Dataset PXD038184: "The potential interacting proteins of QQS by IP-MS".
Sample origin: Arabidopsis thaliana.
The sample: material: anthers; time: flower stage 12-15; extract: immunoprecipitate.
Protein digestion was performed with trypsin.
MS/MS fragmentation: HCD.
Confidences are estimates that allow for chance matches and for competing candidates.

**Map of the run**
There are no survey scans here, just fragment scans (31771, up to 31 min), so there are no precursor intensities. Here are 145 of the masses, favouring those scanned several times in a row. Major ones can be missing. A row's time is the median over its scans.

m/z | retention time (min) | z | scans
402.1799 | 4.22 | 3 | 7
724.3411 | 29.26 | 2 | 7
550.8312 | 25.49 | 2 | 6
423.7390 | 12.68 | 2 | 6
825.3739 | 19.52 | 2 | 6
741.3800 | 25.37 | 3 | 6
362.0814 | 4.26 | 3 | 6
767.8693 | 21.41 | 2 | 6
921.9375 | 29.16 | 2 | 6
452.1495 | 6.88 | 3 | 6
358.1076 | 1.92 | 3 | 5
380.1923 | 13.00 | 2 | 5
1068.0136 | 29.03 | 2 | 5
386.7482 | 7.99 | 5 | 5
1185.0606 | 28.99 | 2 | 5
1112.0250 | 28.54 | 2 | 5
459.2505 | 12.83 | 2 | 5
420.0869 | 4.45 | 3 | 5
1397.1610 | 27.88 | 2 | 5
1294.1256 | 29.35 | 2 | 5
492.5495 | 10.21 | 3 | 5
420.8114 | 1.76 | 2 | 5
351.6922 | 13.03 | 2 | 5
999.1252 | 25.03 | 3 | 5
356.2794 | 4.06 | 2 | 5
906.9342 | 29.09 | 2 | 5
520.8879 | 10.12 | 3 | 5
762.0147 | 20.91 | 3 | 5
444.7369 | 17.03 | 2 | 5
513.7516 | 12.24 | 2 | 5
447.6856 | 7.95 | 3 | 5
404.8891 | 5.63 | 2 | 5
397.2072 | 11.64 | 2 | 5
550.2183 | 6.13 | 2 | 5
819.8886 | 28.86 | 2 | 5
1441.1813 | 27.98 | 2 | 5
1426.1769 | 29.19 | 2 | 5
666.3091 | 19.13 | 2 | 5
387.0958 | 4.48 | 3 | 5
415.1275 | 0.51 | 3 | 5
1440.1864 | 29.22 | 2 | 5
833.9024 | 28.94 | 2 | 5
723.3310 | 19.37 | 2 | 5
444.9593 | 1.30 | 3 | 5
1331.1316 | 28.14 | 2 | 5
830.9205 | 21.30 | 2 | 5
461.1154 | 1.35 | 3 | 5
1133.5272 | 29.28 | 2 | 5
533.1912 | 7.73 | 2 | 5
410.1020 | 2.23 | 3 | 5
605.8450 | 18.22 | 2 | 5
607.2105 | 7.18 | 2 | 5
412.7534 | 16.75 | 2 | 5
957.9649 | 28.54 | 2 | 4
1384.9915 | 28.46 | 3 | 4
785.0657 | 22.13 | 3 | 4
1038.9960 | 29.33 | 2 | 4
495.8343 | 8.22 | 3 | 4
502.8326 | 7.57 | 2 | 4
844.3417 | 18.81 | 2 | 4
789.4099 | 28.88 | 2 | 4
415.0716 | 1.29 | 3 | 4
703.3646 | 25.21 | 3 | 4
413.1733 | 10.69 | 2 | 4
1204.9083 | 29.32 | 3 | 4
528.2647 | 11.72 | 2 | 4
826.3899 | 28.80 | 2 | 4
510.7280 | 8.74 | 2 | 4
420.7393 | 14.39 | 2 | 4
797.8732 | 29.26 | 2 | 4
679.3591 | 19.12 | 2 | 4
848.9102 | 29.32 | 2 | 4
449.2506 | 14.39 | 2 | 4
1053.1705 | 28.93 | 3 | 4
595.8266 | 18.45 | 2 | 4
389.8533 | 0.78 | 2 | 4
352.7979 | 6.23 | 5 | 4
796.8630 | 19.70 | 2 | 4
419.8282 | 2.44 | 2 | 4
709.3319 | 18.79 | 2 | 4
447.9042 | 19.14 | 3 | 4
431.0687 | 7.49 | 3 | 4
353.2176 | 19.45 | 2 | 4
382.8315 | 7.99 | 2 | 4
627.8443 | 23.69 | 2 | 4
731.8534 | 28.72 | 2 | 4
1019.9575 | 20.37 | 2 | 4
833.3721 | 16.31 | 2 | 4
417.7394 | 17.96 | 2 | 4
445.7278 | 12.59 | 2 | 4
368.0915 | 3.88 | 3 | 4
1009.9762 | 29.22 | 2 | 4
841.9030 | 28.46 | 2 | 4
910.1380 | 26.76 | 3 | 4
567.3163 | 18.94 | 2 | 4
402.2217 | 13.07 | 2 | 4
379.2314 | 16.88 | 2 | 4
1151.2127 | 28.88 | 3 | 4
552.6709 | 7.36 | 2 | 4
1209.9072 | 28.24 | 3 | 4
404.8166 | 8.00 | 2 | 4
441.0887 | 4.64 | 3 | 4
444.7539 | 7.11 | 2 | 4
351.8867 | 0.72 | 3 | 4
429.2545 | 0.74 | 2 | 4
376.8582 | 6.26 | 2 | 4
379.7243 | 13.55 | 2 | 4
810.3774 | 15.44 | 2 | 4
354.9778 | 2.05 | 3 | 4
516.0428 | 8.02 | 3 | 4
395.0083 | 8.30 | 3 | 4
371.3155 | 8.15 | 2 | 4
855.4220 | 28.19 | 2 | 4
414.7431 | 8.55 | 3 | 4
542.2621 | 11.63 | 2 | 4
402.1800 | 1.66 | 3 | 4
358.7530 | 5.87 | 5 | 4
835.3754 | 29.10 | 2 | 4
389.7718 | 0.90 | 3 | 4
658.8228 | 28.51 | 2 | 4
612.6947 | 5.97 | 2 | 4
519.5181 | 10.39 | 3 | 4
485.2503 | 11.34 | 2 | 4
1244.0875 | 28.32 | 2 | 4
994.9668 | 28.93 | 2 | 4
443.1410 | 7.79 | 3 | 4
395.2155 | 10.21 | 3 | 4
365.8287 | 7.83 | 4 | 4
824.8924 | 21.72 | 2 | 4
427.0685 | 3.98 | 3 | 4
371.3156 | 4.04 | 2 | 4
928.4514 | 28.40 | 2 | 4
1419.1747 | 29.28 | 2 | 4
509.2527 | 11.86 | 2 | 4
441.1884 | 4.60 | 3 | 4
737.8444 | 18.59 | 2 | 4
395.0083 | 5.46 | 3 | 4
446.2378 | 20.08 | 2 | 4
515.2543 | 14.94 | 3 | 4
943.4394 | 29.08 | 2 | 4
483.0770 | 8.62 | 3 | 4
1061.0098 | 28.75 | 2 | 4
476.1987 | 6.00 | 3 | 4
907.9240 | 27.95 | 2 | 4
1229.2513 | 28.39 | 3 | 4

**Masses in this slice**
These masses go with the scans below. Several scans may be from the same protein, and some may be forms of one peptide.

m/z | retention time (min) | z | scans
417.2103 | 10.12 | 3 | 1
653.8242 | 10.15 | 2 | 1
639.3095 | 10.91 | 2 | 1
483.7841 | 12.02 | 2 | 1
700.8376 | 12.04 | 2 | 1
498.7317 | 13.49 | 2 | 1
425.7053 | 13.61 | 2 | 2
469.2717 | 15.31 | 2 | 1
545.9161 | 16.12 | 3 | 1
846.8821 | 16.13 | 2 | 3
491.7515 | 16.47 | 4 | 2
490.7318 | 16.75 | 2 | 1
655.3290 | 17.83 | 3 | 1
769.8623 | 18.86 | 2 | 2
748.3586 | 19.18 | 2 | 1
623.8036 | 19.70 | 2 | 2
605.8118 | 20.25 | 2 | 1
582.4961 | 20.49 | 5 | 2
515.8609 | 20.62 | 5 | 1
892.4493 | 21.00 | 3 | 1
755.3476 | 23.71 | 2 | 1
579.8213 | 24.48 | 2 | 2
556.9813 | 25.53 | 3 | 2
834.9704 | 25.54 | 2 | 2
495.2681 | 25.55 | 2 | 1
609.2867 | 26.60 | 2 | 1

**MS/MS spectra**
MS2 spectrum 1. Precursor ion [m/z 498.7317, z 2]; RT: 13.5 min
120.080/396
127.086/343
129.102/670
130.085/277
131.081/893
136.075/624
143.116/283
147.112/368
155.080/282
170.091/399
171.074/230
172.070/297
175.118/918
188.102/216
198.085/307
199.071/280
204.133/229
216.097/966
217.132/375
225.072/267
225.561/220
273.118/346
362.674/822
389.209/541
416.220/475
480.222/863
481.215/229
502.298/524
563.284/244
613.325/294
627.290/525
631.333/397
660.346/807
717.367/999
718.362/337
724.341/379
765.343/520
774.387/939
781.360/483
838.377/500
Annotated peaks: 175.12 is y1 +R; 480.22 is y4 +GTM[+15.9949]; 627.29 is y5 +F; 724.34 is y6 +P; 362.67 is y6^2+; 781.36 is y7 +G; 838.38 is y8 +G; 216.10 is b2 +[+57.0215]-TG; 273.12 is b3 +G; 416.22 is y4-CH4SO; 660.35 is y6-CH4SO; 717.37 is y7-CH4SO; 774.39 is y8-CH4SO; 198.09 is b2-H2O; 131.08 is a1; 188.10 is a2; 120.08 is imm(F)
Peptide call: [+57.0215]-TGGPFGTM[+15.9949]R
Match confidence: 85%
Competing matches: other - 15%
Source protein: L-ascorbate peroxidase 1, cytosolic (APX1, Q05431)

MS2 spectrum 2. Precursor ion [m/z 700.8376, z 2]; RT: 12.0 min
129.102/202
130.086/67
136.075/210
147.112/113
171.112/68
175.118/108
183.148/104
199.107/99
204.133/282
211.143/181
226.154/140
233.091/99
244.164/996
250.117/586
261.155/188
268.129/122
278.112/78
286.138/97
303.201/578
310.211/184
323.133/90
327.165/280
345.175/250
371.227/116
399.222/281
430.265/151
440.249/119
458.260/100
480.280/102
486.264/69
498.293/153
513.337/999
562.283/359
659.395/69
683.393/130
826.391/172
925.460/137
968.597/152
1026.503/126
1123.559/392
Annotated peaks: 147.11 is y1 +K; 826.39 is y6; 925.46 is y7 +V; 1026.50 is y8 +T; 1123.56 is y9 +P; 562.28 is y9^2+; 278.11 is b2 +NY; 129.10 is y1-H2O; 130.09 is y1-NH3; 250.12 is a2; 136.08 is imm(Y)
Peptide call: NYPTVSED[+57.0215]YKK
Match confidence: 35%
Competing matches: NYPTVSE[+57.0215]DYKK - 30%; other - 35%
Source protein: L-ascorbate peroxidase 1, cytosolic (APX1, Q05431), if the peptide is right

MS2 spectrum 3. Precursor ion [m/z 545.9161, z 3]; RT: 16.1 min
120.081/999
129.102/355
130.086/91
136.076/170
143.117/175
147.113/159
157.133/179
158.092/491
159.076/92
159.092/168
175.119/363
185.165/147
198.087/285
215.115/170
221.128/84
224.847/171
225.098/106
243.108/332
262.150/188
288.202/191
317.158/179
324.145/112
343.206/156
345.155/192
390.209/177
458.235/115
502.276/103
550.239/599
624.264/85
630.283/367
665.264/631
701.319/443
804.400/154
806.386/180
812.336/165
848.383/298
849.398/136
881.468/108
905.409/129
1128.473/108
Annotated peaks: 175.12 is y1 +R; 262.15 is y2 +S; 390.21 is y3 +Q; 550.24 is y4 +C[+57.0215]; 665.26 is y5 +D; 812.34 is y6 +F; 1128.47 is y10; 158.09 is y1-NH3; 624.26 is y11-H2O^2+; 806.39 is b8-H2O; 157.13 is a2; 159.08 is int SA; 225.10 is int HS; 324.15 is int WH; 120.08 is imm(F); 159.09 is imm(W)
Peptide call: LAWHSAGTFDC[+57.0215]QSR
Match confidence: 99%
Source protein: L-ascorbate peroxidase 1, cytosolic (APX1, Q05431)

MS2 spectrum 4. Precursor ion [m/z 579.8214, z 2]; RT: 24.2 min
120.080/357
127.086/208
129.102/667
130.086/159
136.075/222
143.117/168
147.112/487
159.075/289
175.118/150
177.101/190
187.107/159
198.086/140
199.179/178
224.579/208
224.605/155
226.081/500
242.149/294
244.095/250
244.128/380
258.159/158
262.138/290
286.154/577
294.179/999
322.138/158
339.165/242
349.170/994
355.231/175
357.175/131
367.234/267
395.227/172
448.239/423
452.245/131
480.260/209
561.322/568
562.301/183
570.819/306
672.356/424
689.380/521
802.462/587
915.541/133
Annotated peaks: 147.11 is y1 +K; 262.14 is y2 +D; 349.17 is y3 +S; 448.24 is y4 +V; 561.32 is y5 +L; 689.38 is y6 +Q; 802.46 is y7 +L; 915.54 is y8 +L; 244.10 is b2 +E[+57.0215]G; 357.18 is b3 +L; 129.10 is y1-H2O; 130.09 is y1-NH3; 244.13 is y2-H2O; 672.36 is y6-NH3; 226.08 is b2-H2O; 339.17 is b3-H2O; 452.25 is b4-H2O; 159.08 is a1; 570.82 is precursor-H2O^2+; 187.11 is int VS; 242.15 is int LQ; 355.23 is int LLQ
Peptide call: E[+57.0215]GLLQLVSDK
Match confidence: 55%
Competing matches: [+57.0215]-EGLLQLVSDK - 15%; other - 30%
Source protein: L-ascorbate peroxidase 1, cytosolic (APX1, Q05431), if the peptide is right

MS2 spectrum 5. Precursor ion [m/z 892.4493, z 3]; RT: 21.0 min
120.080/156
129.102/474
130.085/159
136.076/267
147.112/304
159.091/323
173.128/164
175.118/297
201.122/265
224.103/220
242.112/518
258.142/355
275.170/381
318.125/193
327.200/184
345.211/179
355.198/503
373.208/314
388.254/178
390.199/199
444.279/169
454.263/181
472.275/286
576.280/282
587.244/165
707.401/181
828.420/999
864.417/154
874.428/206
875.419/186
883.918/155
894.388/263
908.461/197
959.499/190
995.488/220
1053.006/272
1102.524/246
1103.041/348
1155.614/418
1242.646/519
Annotated peaks: 147.11 is y1 +K; 275.17 is y2 +Q; 388.25 is y3 +L; 707.40 is y6 +GYV; 959.50 is y8 +HD; 1155.61 is y10 +PV; 1242.65 is y11 +S; 908.46 is y18^2+; 995.49 is y19^2+ +C[+71.0371]; 1053.01 is y20^2+ +D; 1102.52 is y21^2+ +V; 373.21 is b4; 472.28 is b5 +V; 129.10 is y1-H2O; 130.09 is y1-NH3; 258.14 is y2-NH3; 242.11 is b3-H2O; 355.20 is b4-H2O; 454.26 is b5-H2O; 345.21 is a4; 444.28 is a5; 173.13 is int SL-CO; 201.12 is int SL; 136.08 is imm(Y)
Peptide call: ATSLVVDC[+71.0371]GGGSTTISPVHDGYVLQK
Match confidence: 40%
Competing matches: other - 60%
Source protein: Actin-related protein 4 (ARP4, Q84M92), if the peptide is right

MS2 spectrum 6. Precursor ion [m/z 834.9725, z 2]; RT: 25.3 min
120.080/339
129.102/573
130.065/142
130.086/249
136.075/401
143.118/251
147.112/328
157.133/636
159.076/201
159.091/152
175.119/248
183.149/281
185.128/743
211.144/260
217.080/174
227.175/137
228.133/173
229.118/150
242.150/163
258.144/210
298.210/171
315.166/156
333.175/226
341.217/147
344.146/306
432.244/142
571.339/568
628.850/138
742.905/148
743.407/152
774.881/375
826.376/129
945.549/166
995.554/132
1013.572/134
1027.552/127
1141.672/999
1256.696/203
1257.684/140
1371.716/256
Annotated peaks: 147.11 is y1 +K; 333.18 is y2 +E[+57.0215]; 432.24 is y3 +V; 945.55 is y7; 1141.67 is y9 +PV; 571.34 is y9^2+; 1256.70 is y10 +D; 628.85 is y10^2+; 1371.72 is y11 +D; 742.91 is y12^2+ +L; 185.13 is b2 +AL; 298.21 is b3 +L; 1027.55 is b9; 129.10 is y1-H2O; 130.09 is y1-NH3; 315.17 is y2-H2O; 157.13 is a2; 183.15 is int PL-CO; 211.14 is int PL; 227.18 is int LL; 229.12 is int LD; 344.15 is int LDD; 120.08 is imm(F); 743.41 is y12^2+ isotope
Peptide call: ALLDDPVFRPLVE[+57.0215]K
Match confidence: 90%
Source protein: L-ascorbate peroxidase 1, cytosolic (APX1, Q05431)

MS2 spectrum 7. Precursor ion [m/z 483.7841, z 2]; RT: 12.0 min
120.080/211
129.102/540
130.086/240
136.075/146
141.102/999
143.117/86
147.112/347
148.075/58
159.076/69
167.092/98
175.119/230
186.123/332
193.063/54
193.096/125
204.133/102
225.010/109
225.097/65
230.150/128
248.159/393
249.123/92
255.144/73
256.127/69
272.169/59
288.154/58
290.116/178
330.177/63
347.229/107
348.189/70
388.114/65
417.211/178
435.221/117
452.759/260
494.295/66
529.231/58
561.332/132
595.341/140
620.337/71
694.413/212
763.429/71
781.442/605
Annotated peaks: 147.11 is y1 +K; 248.16 is y2 +T; 347.23 is y3 +V; 494.30 is y4 +F; 595.34 is y5 +T; 694.41 is y6 +V; 781.44 is y7 +S; 186.12 is b1 +[+57.0215]-K; 620.34 is b5; 129.10 is y1-H2O; 130.09 is y1-NH3; 230.15 is y2-H2O; 763.43 is y7-H2O; 255.14 is b2-H2O; 256.13 is b2-NH3; 249.12 is int TF; 288.15 is int SVT; 330.18 is int VTF-H2O; 348.19 is int VTF; 435.22 is int SVTF; 120.08 is imm(F)
Peptide call: [+57.0215]-KSVTFVTK
Match confidence: 90%
Source protein: Nitrilase 1 (NIT1, P32961)

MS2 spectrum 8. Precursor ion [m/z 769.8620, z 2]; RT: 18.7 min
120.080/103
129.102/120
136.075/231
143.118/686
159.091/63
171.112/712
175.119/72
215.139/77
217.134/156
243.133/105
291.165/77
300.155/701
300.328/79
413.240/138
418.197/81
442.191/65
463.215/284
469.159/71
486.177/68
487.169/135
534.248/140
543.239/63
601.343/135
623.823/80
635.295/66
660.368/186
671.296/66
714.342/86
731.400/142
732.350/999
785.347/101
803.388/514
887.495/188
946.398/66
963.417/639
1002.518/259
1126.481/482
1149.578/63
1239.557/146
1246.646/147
Annotated peaks: 291.17 is y3 +GSK; 463.22 is y4 +D[+57.0215]; 534.25 is y5 +A; 635.30 is y6 +T; 732.35 is y7 +P; 803.39 is y8 +A; 963.42 is y9 +C[+57.0215]; 1126.48 is y10 +Y; 1239.56 is y11 +L; 171.11 is b2 +GI; 300.16 is b3 +E; 413.24 is b4 +L; 129.10 is y1-H2O; 714.34 is y7-H2O; 946.40 is y9-NH3; 143.12 is a2; 215.14 is int IE-CO; 243.13 is int IE; 442.19 is int PTAD[+57.0215]; 136.08 is imm(Y)
Peptide call: GIELYC[+57.0215]APTAD[+57.0215]GSK
Match confidence: 75%
Competing matches: other - 25%
Source protein: Nitrilase 1 (NIT1, P32961) (or a close relative), if the peptide is right

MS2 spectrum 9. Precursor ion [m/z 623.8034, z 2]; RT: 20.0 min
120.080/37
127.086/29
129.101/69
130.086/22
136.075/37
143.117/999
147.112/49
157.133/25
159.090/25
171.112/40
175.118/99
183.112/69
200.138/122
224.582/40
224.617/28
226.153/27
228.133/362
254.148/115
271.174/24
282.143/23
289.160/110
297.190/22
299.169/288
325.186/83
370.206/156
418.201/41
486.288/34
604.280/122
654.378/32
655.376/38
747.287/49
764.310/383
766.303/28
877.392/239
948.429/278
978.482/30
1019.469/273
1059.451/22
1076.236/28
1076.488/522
Annotated peaks: 175.12 is y1 +R; 289.16 is y2 +N; 418.20 is y3 +E; 604.28 is y4 +W; 764.31 is y5 +C[+57.0215]; 877.39 is y6 +I; 948.43 is y7 +A; 1019.47 is y8 +A; 1076.49 is y9 +G; 171.11 is b1 +[+57.0215]-L; 228.13 is b2 +G; 299.17 is b3 +A; 370.21 is b4 +A; 747.29 is y5-NH3; 1059.45 is y9-NH3; 143.12 is a1; 200.14 is a2; 271.17 is a3; 159.09 is imm(W)
Peptide call: [+57.0215]-LGAAIC[+57.0215]WENR
Match confidence: 45%
Competing matches: [+57.0215]-IGAAIC[+57.0215]WENR - 45%; other - 10%
Source protein: Nitrilase 1 (NIT1, P32961) (or a close relative)

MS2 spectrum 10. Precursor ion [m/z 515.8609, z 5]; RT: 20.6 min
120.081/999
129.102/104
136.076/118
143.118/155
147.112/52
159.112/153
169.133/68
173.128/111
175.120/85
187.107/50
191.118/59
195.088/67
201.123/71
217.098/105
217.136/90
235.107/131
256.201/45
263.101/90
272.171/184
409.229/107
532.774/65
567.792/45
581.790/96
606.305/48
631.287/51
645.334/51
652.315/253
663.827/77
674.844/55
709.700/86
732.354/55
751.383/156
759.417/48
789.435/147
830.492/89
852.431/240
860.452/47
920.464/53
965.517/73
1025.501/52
Annotated peaks: 175.12 is y1 +R; 272.17 is y2 +P; 409.23 is y3 +H; 652.32 is y5 +NE; 751.38 is y6 +V; 852.43 is y7 +T; 965.52 is y8 +L; 709.70 is y18^3+; 263.10 is b2 +FD; 631.29 is b11^2+; 235.11 is a2; 159.11 is int SV-CO; 173.13 is int TV-CO; 187.11 is int SV; 195.09 is int GH; 201.12 is int TV; 120.08 is imm(F); 136.08 is imm(Y)
Peptide call: FDSVGHYSRPDVLHLTVNEHPR
Match confidence: 90%
Source protein: Nitrilase 1 (NIT1, P32961)

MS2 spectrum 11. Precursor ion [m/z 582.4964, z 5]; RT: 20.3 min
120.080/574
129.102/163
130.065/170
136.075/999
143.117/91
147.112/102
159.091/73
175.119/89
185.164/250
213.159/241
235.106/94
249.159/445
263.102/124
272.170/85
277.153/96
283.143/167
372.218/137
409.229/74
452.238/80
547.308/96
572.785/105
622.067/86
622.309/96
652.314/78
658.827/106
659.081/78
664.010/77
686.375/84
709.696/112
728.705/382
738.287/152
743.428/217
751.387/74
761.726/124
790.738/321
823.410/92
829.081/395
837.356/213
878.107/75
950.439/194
Against scan 10, the neutral mass is about 333.18 Da heavier. Recurring here: that scan's y1, y2, y3, y5 and y6.
Annotated peaks: 175.12 is y1 +R; 272.17 is y2 +P; 409.23 is y3 +H; 652.31 is y5 +NE; 751.39 is y6 +V; 686.38 is y11^2+; 664.01 is y16^3+; 709.70 is y17^3+ +H; 728.71 is y18^3+ +G; 761.73 is y19^3+ +V; 790.74 is y20^3+ +S; 829.08 is y21^3+ +D; 878.11 is y22^3+ +F; 277.15 is b2 +LY; 249.16 is a2; 185.16 is int VL-CO; 213.16 is int VL; 235.11 is int FD-CO; 263.10 is int FD; 120.08 is imm(F); 136.08 is imm(Y)
Peptide call: LYFDSVGHYSRPDVLH[+57.0215]LTVNEHPR
Match confidence: 60%
Competing matches: other - 40%
Source protein: Nitrilase 1 (NIT1, P32961), if the peptide is right

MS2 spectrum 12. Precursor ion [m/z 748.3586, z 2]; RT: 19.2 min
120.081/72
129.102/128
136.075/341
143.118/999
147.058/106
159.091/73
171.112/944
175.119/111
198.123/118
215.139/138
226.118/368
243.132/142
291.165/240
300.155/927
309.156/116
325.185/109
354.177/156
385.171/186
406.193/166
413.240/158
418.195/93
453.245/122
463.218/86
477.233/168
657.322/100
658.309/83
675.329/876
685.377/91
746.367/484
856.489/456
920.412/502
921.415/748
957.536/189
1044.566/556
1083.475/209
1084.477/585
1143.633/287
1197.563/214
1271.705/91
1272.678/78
Annotated peaks: 291.17 is y3 +GSK; 406.19 is y4 +D; 477.23 is y5 +A; 675.33 is y7 +PT; 746.37 is y8 +A; 920.41 is y9 +C[+71.0371]; 1083.48 is y10 +Y; 171.11 is b2 +GI; 300.16 is b3 +E; 413.24 is b4 +L; 129.10 is y1-H2O; 657.32 is y7-H2O; 658.31 is y7-NH3; 143.12 is a2; 215.14 is int IE-CO; 243.13 is int IE; 385.17 is int PTAD; 136.08 is imm(Y)
Peptide call: GIELYC[+71.0371]APTADGSK
Match confidence: 90%
Source protein: Nitrilase 1 (NIT1, P32961) (or a close relative)

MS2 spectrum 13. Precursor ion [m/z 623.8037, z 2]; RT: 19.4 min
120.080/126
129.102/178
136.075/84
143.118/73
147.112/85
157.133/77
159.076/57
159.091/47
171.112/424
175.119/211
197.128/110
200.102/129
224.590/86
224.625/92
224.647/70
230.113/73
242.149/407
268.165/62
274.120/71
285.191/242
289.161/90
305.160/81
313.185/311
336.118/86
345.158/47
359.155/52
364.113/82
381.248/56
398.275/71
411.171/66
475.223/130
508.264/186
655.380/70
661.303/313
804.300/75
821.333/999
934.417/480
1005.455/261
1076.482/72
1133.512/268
Annotated peaks: 175.12 is y1 +R; 289.16 is y2 +N; 475.22 is y3 +E[+57.0215]; 661.30 is y4 +W; 821.33 is y5 +C[+57.0215]; 411.17 is y5^2+; 934.42 is y6 +I; 1005.46 is y7 +A; 1076.48 is y8 +A; 1133.51 is y9 +G; 171.11 is b2 +LG; 242.15 is b3 +A; 313.19 is b4 +A; 804.30 is y5-NH3; 143.12 is a2; 285.19 is a4; 200.10 is int GAA; 274.12 is int IC[+57.0215]; 345.16 is int AIC[+57.0215]; 159.09 is imm(W)
Peptide call: LGAAIC[+57.0215]WE[+57.0215]NR
Match confidence: 45%
Competing matches: IGAAIC[+57.0215]WE[+57.0215]NR - 45%
Source protein: Nitrilase 1 (NIT1, P32961) (or a close relative)

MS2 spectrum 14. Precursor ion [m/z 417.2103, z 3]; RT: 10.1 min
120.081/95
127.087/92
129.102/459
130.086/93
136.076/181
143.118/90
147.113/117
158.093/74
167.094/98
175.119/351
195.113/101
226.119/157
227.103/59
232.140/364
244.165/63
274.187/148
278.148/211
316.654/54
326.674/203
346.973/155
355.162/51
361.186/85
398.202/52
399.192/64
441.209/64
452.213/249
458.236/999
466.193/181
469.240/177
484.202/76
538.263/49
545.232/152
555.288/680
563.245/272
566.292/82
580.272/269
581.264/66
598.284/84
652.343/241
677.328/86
Annotated peaks: 175.12 is y1 +R; 232.14 is y2 +G; 361.19 is y3 +E; 458.24 is y4 +P; 555.29 is y5 +P; 278.15 is y5^2+; 652.34 is y6 +P; 326.67 is y6^2+; 598.28 is b5; 158.09 is y1-NH3; 441.21 is y4-NH3; 355.16 is b3-H2O; 452.21 is b4-H2O; 227.10 is b4-NH3^2+; 580.27 is b5-H2O; 677.33 is b6-H2O; 195.11 is int PP; 226.12 is int PQ; 469.24 is int DKPQ
Peptide call: EDKPQPPPEGR
Match confidence: 99%
Source protein: L-ascorbate peroxidase 1, cytosolic (APX1, Q05431)

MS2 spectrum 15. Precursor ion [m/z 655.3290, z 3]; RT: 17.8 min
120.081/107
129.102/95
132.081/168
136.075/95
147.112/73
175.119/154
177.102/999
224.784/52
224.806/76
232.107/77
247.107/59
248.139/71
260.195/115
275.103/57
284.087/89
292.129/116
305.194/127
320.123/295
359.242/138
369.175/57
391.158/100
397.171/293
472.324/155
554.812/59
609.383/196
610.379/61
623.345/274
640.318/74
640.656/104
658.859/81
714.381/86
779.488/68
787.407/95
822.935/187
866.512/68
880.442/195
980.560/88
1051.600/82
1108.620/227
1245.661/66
Annotated peaks: 175.12 is y1 +R; 359.24 is y3 +AL; 472.32 is y4 +I; 609.38 is y5 +H; 305.19 is y5^2+; 779.49 is y7 +GI; 866.51 is y8 +S; 980.56 is y9 +N; 1051.60 is y10 +A; 1108.62 is y11 +G; 554.81 is y11^2+; 1245.66 is y12 +H; 623.35 is y12^2+; 658.86 is y13^2+ +A; 787.41 is y15^2+ +EQ; 822.94 is y16^2+ +A; 880.44 is y17^2+ +D; 320.12 is b2 +[+57.0215]-FD; 391.16 is b3 +A; 714.38 is y14-NH3^2+; 177.10 is a1; 292.13 is a2; 120.08 is imm(F)
Peptide call: [+57.0215]-FDAEQAHGANSGIHIALR
Match confidence: 85%
Competing matches: other - 15%
Source protein: L-ascorbate peroxidase 1, cytosolic (APX1, Q05431)

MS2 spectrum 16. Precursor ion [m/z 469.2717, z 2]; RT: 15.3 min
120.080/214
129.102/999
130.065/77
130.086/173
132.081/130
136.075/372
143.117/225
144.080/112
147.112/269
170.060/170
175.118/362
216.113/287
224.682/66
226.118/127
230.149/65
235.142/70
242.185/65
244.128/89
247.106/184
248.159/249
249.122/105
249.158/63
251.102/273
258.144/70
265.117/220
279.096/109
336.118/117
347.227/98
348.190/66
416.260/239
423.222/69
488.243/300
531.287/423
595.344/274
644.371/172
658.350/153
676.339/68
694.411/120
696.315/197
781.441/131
Compared with scan 7, this peptide measures about 29.02 Da lighter. Recurring here: scan 7's y1, y2, y3, y5, y6 and y7.
Annotated peaks: 147.11 is y1 +K; 248.16 is y2 +T; 347.23 is y3 +V; 595.34 is y5 +TF; 694.41 is y6 +V; 781.44 is y7 +S; 244.13 is b2 +[+27.9949]-KS; 130.09 is y1-NH3; 230.15 is y2-H2O; 226.12 is b2-H2O; 129.10 is a1; 348.19 is int VTF; 120.08 is imm(F)
Peptide call: [+27.9949]-KSVTFVTK
Match confidence: 85%
Competing matches: K[+27.9949]SVTFVTK - 5%
Source protein: Nitrilase 1 (NIT1, P32961)

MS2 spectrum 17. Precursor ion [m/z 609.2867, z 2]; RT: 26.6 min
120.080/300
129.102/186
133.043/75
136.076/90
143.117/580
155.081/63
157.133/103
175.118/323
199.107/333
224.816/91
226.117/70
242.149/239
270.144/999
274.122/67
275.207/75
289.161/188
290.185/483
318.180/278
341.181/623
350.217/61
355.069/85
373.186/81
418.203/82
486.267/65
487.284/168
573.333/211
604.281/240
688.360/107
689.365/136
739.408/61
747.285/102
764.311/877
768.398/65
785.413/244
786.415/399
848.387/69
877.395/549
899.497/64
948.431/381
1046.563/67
Annotated peaks: 175.12 is y1 +R; 289.16 is y2 +N; 418.20 is y3 +E; 604.28 is y4 +W; 764.31 is y5 +C[+57.0215]; 877.40 is y6 +I; 948.43 is y7 +A; 199.11 is b2 +[+27.9949]-LG; 270.14 is b3 +A; 341.18 is b4 +A; 747.29 is y5-NH3; 242.15 is a3; 274.12 is int IC[+57.0215]; 133.04 is imm(C(cam))
Peptide call: [+27.9949]-LGAAIC[+57.0215]WENR
Match confidence: 45%
Competing matches: [+27.9949]-IGAAIC[+57.0215]WENR - 45%
Source protein: Nitrilase 1 (NIT1, P32961) (or a close relative)

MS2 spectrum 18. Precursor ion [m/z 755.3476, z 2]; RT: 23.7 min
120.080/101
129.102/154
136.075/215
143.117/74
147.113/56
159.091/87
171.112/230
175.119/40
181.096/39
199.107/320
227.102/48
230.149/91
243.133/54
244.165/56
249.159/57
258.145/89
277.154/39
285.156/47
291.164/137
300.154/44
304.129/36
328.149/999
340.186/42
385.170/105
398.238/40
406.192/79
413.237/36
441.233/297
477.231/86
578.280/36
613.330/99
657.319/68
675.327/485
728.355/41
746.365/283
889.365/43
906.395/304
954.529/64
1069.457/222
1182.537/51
Compared with scan 12, this peptide measures about 13.98 Da heavier. Recurring here: scan 12's y3, y4, y5, y7 and y8.
Annotated peaks: 147.11 is y1 +K; 291.16 is y3 +GS; 406.19 is y4 +D; 477.23 is y5 +A; 578.28 is y6 +T; 675.33 is y7 +P; 746.37 is y8 +A; 906.40 is y9 +C[+57.0215]; 1069.46 is y10 +Y; 1182.54 is y11 +L; 199.11 is b2 +[+27.9949]-GI; 328.15 is b3 +E; 441.23 is b4 +L; 129.10 is y1-H2O; 657.32 is y7-H2O; 728.36 is y8-H2O; 889.37 is y9-NH3; 181.10 is b2-H2O; 171.11 is a2; 300.15 is a3; 413.24 is a4; 243.13 is int IE; 249.16 is int LY-CO; 277.15 is int LY; 385.17 is int PTAD; 136.08 is imm(Y)
Peptide call: [+27.9949]-GIELYC[+57.0215]APTADGSK
Match confidence: 90%
Source protein: Nitrilase 1 (NIT1, P32961) (or a close relative)

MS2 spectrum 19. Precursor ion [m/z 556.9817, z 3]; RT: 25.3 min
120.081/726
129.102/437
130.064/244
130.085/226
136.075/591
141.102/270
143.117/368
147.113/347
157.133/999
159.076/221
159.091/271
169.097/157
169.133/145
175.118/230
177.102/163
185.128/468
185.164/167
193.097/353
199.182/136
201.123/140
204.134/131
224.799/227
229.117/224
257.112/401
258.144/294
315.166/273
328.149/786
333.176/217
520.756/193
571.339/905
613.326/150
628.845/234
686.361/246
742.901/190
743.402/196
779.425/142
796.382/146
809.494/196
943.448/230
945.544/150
The same neutral mass as scan 6, in a different charge state and at about the same time. The peaks in common include scan 6's b2, y1, y2, y7, y9^2+, y10^2+ and y12^2+.
Annotated peaks: 147.11 is y1 +K; 333.18 is y2 +E[+57.0215]; 945.54 is y7; 571.34 is y9^2+ +PV; 628.85 is y10^2+ +D; 686.36 is y11^2+ +D; 742.90 is y12^2+ +L; 185.13 is b2 +AL; 129.10 is y1-H2O; 130.09 is y1-NH3; 315.17 is y2-H2O; 157.13 is a2; 201.12 is int LD-CO; 229.12 is int LD; 120.08 is imm(F); 743.40 is y12^2+ isotope
Peptide call: ALLDDPVFRPLVE[+57.0215]K
Match confidence: 75%
Competing matches: other - 25%
Source protein: L-ascorbate peroxidase 1, cytosolic (APX1, Q05431), if the peptide is right

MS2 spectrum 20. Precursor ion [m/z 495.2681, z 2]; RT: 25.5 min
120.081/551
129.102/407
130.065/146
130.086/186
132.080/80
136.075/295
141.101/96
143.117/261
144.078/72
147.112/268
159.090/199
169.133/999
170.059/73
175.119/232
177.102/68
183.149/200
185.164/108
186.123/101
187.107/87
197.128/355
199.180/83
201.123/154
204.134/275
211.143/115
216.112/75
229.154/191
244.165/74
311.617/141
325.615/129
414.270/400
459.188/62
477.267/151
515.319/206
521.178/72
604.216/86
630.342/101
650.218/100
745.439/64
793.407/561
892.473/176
Annotated peaks: 147.11 is y1 +K; 204.13 is y2 +G; 414.27 is y4 +PI; 515.32 is y5 +T; 630.34 is y6 +D; 793.41 is y7 +Y; 892.47 is y8 +V; 197.13 is b2 +PV; 129.10 is y1-H2O; 130.09 is y1-NH3; 186.12 is y2-H2O; 187.11 is y2-NH3; 169.13 is a2; 183.15 is int PI-CO; 211.14 is int PI; 136.08 is imm(Y)
Peptide call: PVYDTPIGK
Match confidence: 99%
Source protein: Nitrilase 1 (NIT1, P32961) (or a close relative)

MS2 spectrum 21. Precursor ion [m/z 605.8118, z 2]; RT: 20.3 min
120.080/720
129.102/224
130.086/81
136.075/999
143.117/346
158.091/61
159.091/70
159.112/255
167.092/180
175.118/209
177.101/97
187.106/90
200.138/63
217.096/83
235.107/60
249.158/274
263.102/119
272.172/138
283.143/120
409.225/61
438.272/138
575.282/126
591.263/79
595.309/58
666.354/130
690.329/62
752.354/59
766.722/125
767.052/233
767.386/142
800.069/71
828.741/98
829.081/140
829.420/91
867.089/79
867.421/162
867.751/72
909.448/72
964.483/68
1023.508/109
Annotated peaks: 175.12 is y1 +R; 595.31 is y5; 666.35 is y6 +A; 1023.51 is y9 +EDI; 187.11 is b2 +SV; 158.09 is y1-NH3; 159.11 is a2; 136.08 is imm(Y)
Peptide call: SVEDIAYSVAR via the M+1 peak
Match confidence: 70%
Competing matches: other - 30%
Source protein: Beta-galactosidase 11 (BGAL11, Q9SCV1) (or a close relative), if the peptide is right

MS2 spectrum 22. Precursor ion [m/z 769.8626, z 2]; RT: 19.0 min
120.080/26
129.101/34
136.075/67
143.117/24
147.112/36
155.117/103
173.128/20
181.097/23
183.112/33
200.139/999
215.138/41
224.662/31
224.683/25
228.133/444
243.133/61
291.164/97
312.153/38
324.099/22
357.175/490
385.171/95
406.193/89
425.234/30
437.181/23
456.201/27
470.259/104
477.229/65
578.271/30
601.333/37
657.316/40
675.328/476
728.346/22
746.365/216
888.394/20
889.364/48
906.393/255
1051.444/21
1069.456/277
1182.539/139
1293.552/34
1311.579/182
Against scan 18, the neutral mass is about 29.03 Da heavier. Shared peaks include that scan's y4, y5, y6, y7, y8, y9, y10 and y11. Moved by the same mass: that scan's b2 to 228.13, b3 to 357.18, b4 to 470.26.
Annotated peaks: 147.11 is y1 +K; 291.16 is y3 +GS; 406.19 is y4 +D; 477.23 is y5 +A; 578.27 is y6 +T; 675.33 is y7 +P; 746.37 is y8 +A; 906.39 is y9 +C[+57.0215]; 1069.46 is y10 +Y; 1182.54 is y11 +L; 1311.58 is y12 +E; 228.13 is b2 +[+57.0215]-GI; 357.18 is b3 +E; 470.26 is b4 +L; 129.10 is y1-H2O; 657.32 is y7-H2O; 889.36 is y9-NH3; 1051.44 is y10-H2O; 200.14 is a2; 215.14 is int IE-CO; 243.13 is int IE; 324.10 is int YC[+57.0215]; 385.17 is int PTAD; 437.18 is int LYC[+57.0215]; 136.08 is imm(Y)
Peptide call: [+57.0215]-GIELYC[+57.0215]APTADGSK
Match confidence: 70%
Competing matches: other - 30%
Source protein: Nitrilase 1 (NIT1, P32961) (or a close relative), if the peptide is right

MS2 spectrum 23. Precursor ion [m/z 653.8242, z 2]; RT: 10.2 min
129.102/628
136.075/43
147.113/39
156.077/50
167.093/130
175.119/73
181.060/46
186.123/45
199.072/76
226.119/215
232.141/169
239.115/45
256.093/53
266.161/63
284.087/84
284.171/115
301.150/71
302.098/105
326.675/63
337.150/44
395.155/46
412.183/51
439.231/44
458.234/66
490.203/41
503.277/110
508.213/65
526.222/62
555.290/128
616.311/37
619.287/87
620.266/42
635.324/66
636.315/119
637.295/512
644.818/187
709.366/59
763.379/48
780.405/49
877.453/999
Annotated peaks: 175.12 is y1 +R; 232.14 is y2 +G; 458.23 is y4 +PE; 555.29 is y5 +P; 326.68 is y6^2+ +P; 780.41 is y7 +Q; 877.45 is y8 +P; 439.23 is y8^2+; 503.28 is y9^2+ +K; 302.10 is b2 +ED[+57.0215]; 763.38 is y7-NH3; 284.09 is b2-H2O; 412.18 is b3-H2O; 637.30 is b5-H2O; 644.82 is precursor-H2O^2+; 226.12 is int PQ; 301.15 is int D[+57.0215]K
Peptide call: ED[+57.0215]KPQPPPEGR
Match confidence: 30%
Competing matches: [+57.0215]-EDKPQPPPEGR - 25%; E[+57.0215]DKPQPPPEGR - 20%; other - 25%
Source protein: L-ascorbate peroxidase 1, cytosolic (APX1, Q05431), if the peptide is right

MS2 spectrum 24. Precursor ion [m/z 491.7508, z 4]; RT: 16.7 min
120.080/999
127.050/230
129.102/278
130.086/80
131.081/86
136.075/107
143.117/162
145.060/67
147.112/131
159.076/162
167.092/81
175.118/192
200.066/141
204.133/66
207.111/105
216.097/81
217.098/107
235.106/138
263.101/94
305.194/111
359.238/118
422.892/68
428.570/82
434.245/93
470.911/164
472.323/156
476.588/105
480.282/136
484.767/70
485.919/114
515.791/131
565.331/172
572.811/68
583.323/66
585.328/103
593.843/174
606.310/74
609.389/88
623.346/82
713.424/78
Annotated peaks: none
Peptide call: no confident match

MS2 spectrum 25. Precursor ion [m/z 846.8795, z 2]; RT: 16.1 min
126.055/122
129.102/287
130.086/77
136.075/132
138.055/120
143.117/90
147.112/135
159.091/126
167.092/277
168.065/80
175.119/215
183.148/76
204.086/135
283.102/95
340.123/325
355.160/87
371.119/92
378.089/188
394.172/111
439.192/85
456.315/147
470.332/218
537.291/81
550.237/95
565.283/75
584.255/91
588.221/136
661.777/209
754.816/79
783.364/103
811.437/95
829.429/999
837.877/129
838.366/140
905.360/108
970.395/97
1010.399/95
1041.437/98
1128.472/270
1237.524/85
Against scan 3, the neutral mass is about 57.02 Da heavier. Shared peaks include scan 3's y1, y4 and y10.
Annotated peaks: 175.12 is y1 +R; 550.24 is y4 +C[+57.0215]QS; 970.40 is y8; 1041.44 is y9 +A; 1128.47 is y10 +S; 661.78 is y11^2+ +H[+57.0215]; 754.82 is y12^2+ +W; 565.28 is b4; 537.29 is a4; 837.88 is precursor-H2O^2+; 838.37 is precursor-NH3^2+; 159.09 is imm(W)
Peptide call: LAWH[+57.0215]SAGTFDC[+57.0215]QSR
Match confidence: 90%
Source protein: L-ascorbate peroxidase 1, cytosolic (APX1, Q05431)

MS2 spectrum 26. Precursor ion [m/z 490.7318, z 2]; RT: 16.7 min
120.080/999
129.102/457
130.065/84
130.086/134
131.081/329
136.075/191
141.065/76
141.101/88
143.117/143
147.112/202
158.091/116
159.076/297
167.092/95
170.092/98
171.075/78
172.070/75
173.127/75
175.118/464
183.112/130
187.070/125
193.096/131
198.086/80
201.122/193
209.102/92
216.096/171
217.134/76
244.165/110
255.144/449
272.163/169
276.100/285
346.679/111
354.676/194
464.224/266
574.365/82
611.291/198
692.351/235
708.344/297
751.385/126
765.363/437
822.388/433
Compared with scan 1, this peptide measures about 16.00 Da lighter. Recurring here: that scan's b2 and y1. Moved by the same mass, divided by the ion's charge: that scan's y4 to 464.22, y5 to 611.29, y6 to 708.34, y6^2+ to 354.68, y7 to 765.36.
Annotated peaks: 175.12 is y1 +R; 464.22 is y4 +GTM; 611.29 is y5 +F; 708.34 is y6 +P; 354.68 is y6^2+; 765.36 is y7 +G; 822.39 is y8 +G; 159.08 is b1 +[+57.0215]-T; 216.10 is b2 +G; 158.09 is y1-NH3; 198.09 is b2-H2O; 131.08 is a1; 120.08 is imm(F)
Peptide call: [+57.0215]-TGGPFGTMR
Match confidence: 80%
Competing matches: other - 20%
Source protein: L-ascorbate peroxidase 1, cytosolic (APX1, Q05431), if the peptide is right

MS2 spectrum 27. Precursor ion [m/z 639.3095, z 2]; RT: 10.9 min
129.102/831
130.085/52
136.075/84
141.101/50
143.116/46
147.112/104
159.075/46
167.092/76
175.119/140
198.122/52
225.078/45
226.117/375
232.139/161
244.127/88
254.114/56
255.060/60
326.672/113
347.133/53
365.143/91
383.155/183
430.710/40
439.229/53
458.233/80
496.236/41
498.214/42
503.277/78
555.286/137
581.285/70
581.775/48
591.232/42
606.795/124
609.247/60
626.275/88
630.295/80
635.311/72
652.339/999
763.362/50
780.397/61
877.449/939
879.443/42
Compared with scan 14, the neutral mass is about 28.00 Da heavier. Recurring here: scan 14's y1, y2, y4, y5, y6 and y6^2+. Shifted by that mass: that scan's b5 to 626.28.
Annotated peaks: 175.12 is y1 +R; 232.14 is y2 +G; 458.23 is y4 +PE; 555.29 is y5 +P; 652.34 is y6 +P; 326.67 is y6^2+; 780.40 is y7 +Q; 877.45 is y8 +P; 439.23 is y8^2+; 503.28 is y9^2+ +K; 498.21 is b4; 626.28 is b5 +Q; 635.31 is y6-NH3; 430.71 is y8-NH3^2+; 255.06 is b2-H2O; 383.16 is b3-H2O; 609.25 is b5-NH3; 198.12 is int PQ-CO; 226.12 is int PQ; 244.13 is int DK
Peptide call: [+27.9949]-EDKPQPPPEGR
Match confidence: 80%
Competing matches: other - 20%
Source protein: L-ascorbate peroxidase 1, cytosolic (APX1, Q05431), if the peptide is right

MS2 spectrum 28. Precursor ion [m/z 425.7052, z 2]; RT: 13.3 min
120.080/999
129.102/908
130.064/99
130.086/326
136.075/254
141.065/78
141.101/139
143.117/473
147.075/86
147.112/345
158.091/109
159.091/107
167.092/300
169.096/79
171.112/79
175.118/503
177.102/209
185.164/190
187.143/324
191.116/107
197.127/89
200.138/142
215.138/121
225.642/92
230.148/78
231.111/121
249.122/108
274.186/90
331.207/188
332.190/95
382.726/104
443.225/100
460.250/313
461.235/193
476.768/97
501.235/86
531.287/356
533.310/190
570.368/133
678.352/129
Annotated peaks: 175.12 is y1 +R; 274.19 is y2 +V; 331.21 is y3 +G; 460.25 is y4 +E; 531.29 is y5 +A; 678.35 is y6 +F; 158.09 is y1-NH3; 443.23 is y4-NH3; 120.08 is imm(F)
Peptide call: GDFAEGVR
Match confidence: 99%
Source protein: 3-hydroxyisobutyryl-CoA hydrolase-like protein 3, mitochondrial (At4g13360, Q9T0K7)

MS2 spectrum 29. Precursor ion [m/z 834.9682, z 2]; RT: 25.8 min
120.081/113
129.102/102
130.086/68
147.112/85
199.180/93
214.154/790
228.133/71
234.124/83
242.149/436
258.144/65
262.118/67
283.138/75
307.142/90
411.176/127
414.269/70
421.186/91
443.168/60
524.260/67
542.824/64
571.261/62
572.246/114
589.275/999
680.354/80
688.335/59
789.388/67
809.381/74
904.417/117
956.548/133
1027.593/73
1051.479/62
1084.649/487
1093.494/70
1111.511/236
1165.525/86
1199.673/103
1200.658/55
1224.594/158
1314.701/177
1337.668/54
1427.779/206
Annotated peaks: 147.11 is y1 +K; 1084.65 is y9; 542.82 is y9^2+; 1199.67 is y10 +D; 1314.70 is y11 +D; 1427.78 is y12 +L; 242.15 is b2 +[+57.0215]-AL; 129.10 is y1-H2O; 130.09 is y1-NH3; 258.14 is y2-H2O; 214.15 is a2; 120.08 is imm(F)
Peptide call: [+57.0215]-ALLDDPVFRPLVEK
Match confidence: 30%
Competing matches: other - 70%
Source protein: L-ascorbate peroxidase 1, cytosolic (APX1, Q05431), if the peptide is right

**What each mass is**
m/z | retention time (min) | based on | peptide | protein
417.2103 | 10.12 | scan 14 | EDKPQPPPEGR | APX1
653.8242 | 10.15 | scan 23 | ED[+57.0215]KPQPPPEGR (only a guess) | APX1, if the peptide is right
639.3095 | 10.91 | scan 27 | [+27.9949]-EDKPQPPPEGR (uncertain) | APX1, if the peptide is right
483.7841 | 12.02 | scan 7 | [+57.0215]-KSVTFVTK | NIT1
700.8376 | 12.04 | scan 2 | NYPTVSED[+57.0215]YKK (only a guess) | APX1, if the peptide is right
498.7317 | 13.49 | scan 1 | [+57.0215]-TGGPFGTM[+15.9949]R | APX1
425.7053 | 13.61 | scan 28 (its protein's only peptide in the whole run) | GDFAEGVR | At4g13360 (rests on one peptide)
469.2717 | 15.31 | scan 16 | [+27.9949]-KSVTFVTK (site uncertain) | NIT1
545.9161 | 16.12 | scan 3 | LAWHSAGTFDC[+57.0215]QSR | APX1
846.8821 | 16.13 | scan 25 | LAWH[+57.0215]SAGTFDC[+57.0215]QSR | APX1
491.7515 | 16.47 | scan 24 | unknown | -
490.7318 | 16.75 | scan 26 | [+57.0215]-TGGPFGTMR (uncertain) | APX1, if the peptide is right
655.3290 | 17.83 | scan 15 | [+57.0215]-FDAEQAHGANSGIHIALR | APX1
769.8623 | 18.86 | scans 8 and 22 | GIELYC[+57.0215]APTAD[+57.0215]GSK (uncertain) | NIT1 (or a close relative), if the peptide is right
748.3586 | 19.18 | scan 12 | GIELYC[+71.0371]APTADGSK | NIT1 (or a close relative)
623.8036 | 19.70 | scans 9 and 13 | LGAAIC[+57.0215]WE[+57.0215]NR (I or L uncertain) | NIT1 (or a close relative)
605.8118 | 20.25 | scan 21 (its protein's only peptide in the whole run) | SVEDIAYSVAR via the M+1 peak (uncertain) | BGAL11 (or a close relative), if the peptide is right (rests on one peptide)
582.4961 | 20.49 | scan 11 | LYFDSVGHYSRPDVLH[+57.0215]LTVNEHPR (uncertain) | NIT1, if the peptide is right
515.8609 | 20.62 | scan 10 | FDSVGHYSRPDVLHLTVNEHPR | NIT1
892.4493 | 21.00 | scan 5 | ATSLVVDC[+71.0371]GGGSTTISPVHDGYVLQK (only a guess) | ARP4, if the peptide is right
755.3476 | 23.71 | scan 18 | [+27.9949]-GIELYC[+57.0215]APTADGSK | NIT1 (or a close relative)
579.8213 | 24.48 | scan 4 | E[+57.0215]GLLQLVSDK (uncertain) | APX1, if the peptide is right
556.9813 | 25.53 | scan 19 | ALLDDPVFRPLVE[+57.0215]K (uncertain) | APX1, if the peptide is right
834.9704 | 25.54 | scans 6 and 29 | ALLDDPVFRPLVE[+57.0215]K | APX1
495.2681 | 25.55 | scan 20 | PVYDTPIGK | NIT1 (or a close relative)
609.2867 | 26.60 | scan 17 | [+27.9949]-LGAAIC[+57.0215]WENR (I or L uncertain) | NIT1 (or a close relative)

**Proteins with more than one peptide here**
- Scans 1, 3, 6, 14, 15 and 25: 5 peptides of L-ascorbate peroxidase 1, cytosolic (APX1, Q05431). These scans cover residues 39-79, 120-130 and 210-223 of its 250 residues. Scans 2, 4, 19, 23, 26, 27 and 29 may belong here too.
- Scans 7, 9, 10, 12, 13, 16, 17, 18 and 20: 5 peptides of Nitrilase 1 (NIT1, P32961). These scans cover residues 172-190, 202-215 and 307-336 of its 346 residues. 3 of the peptides could also come from a close relative. Scans 8, 11 and 22 may belong here too.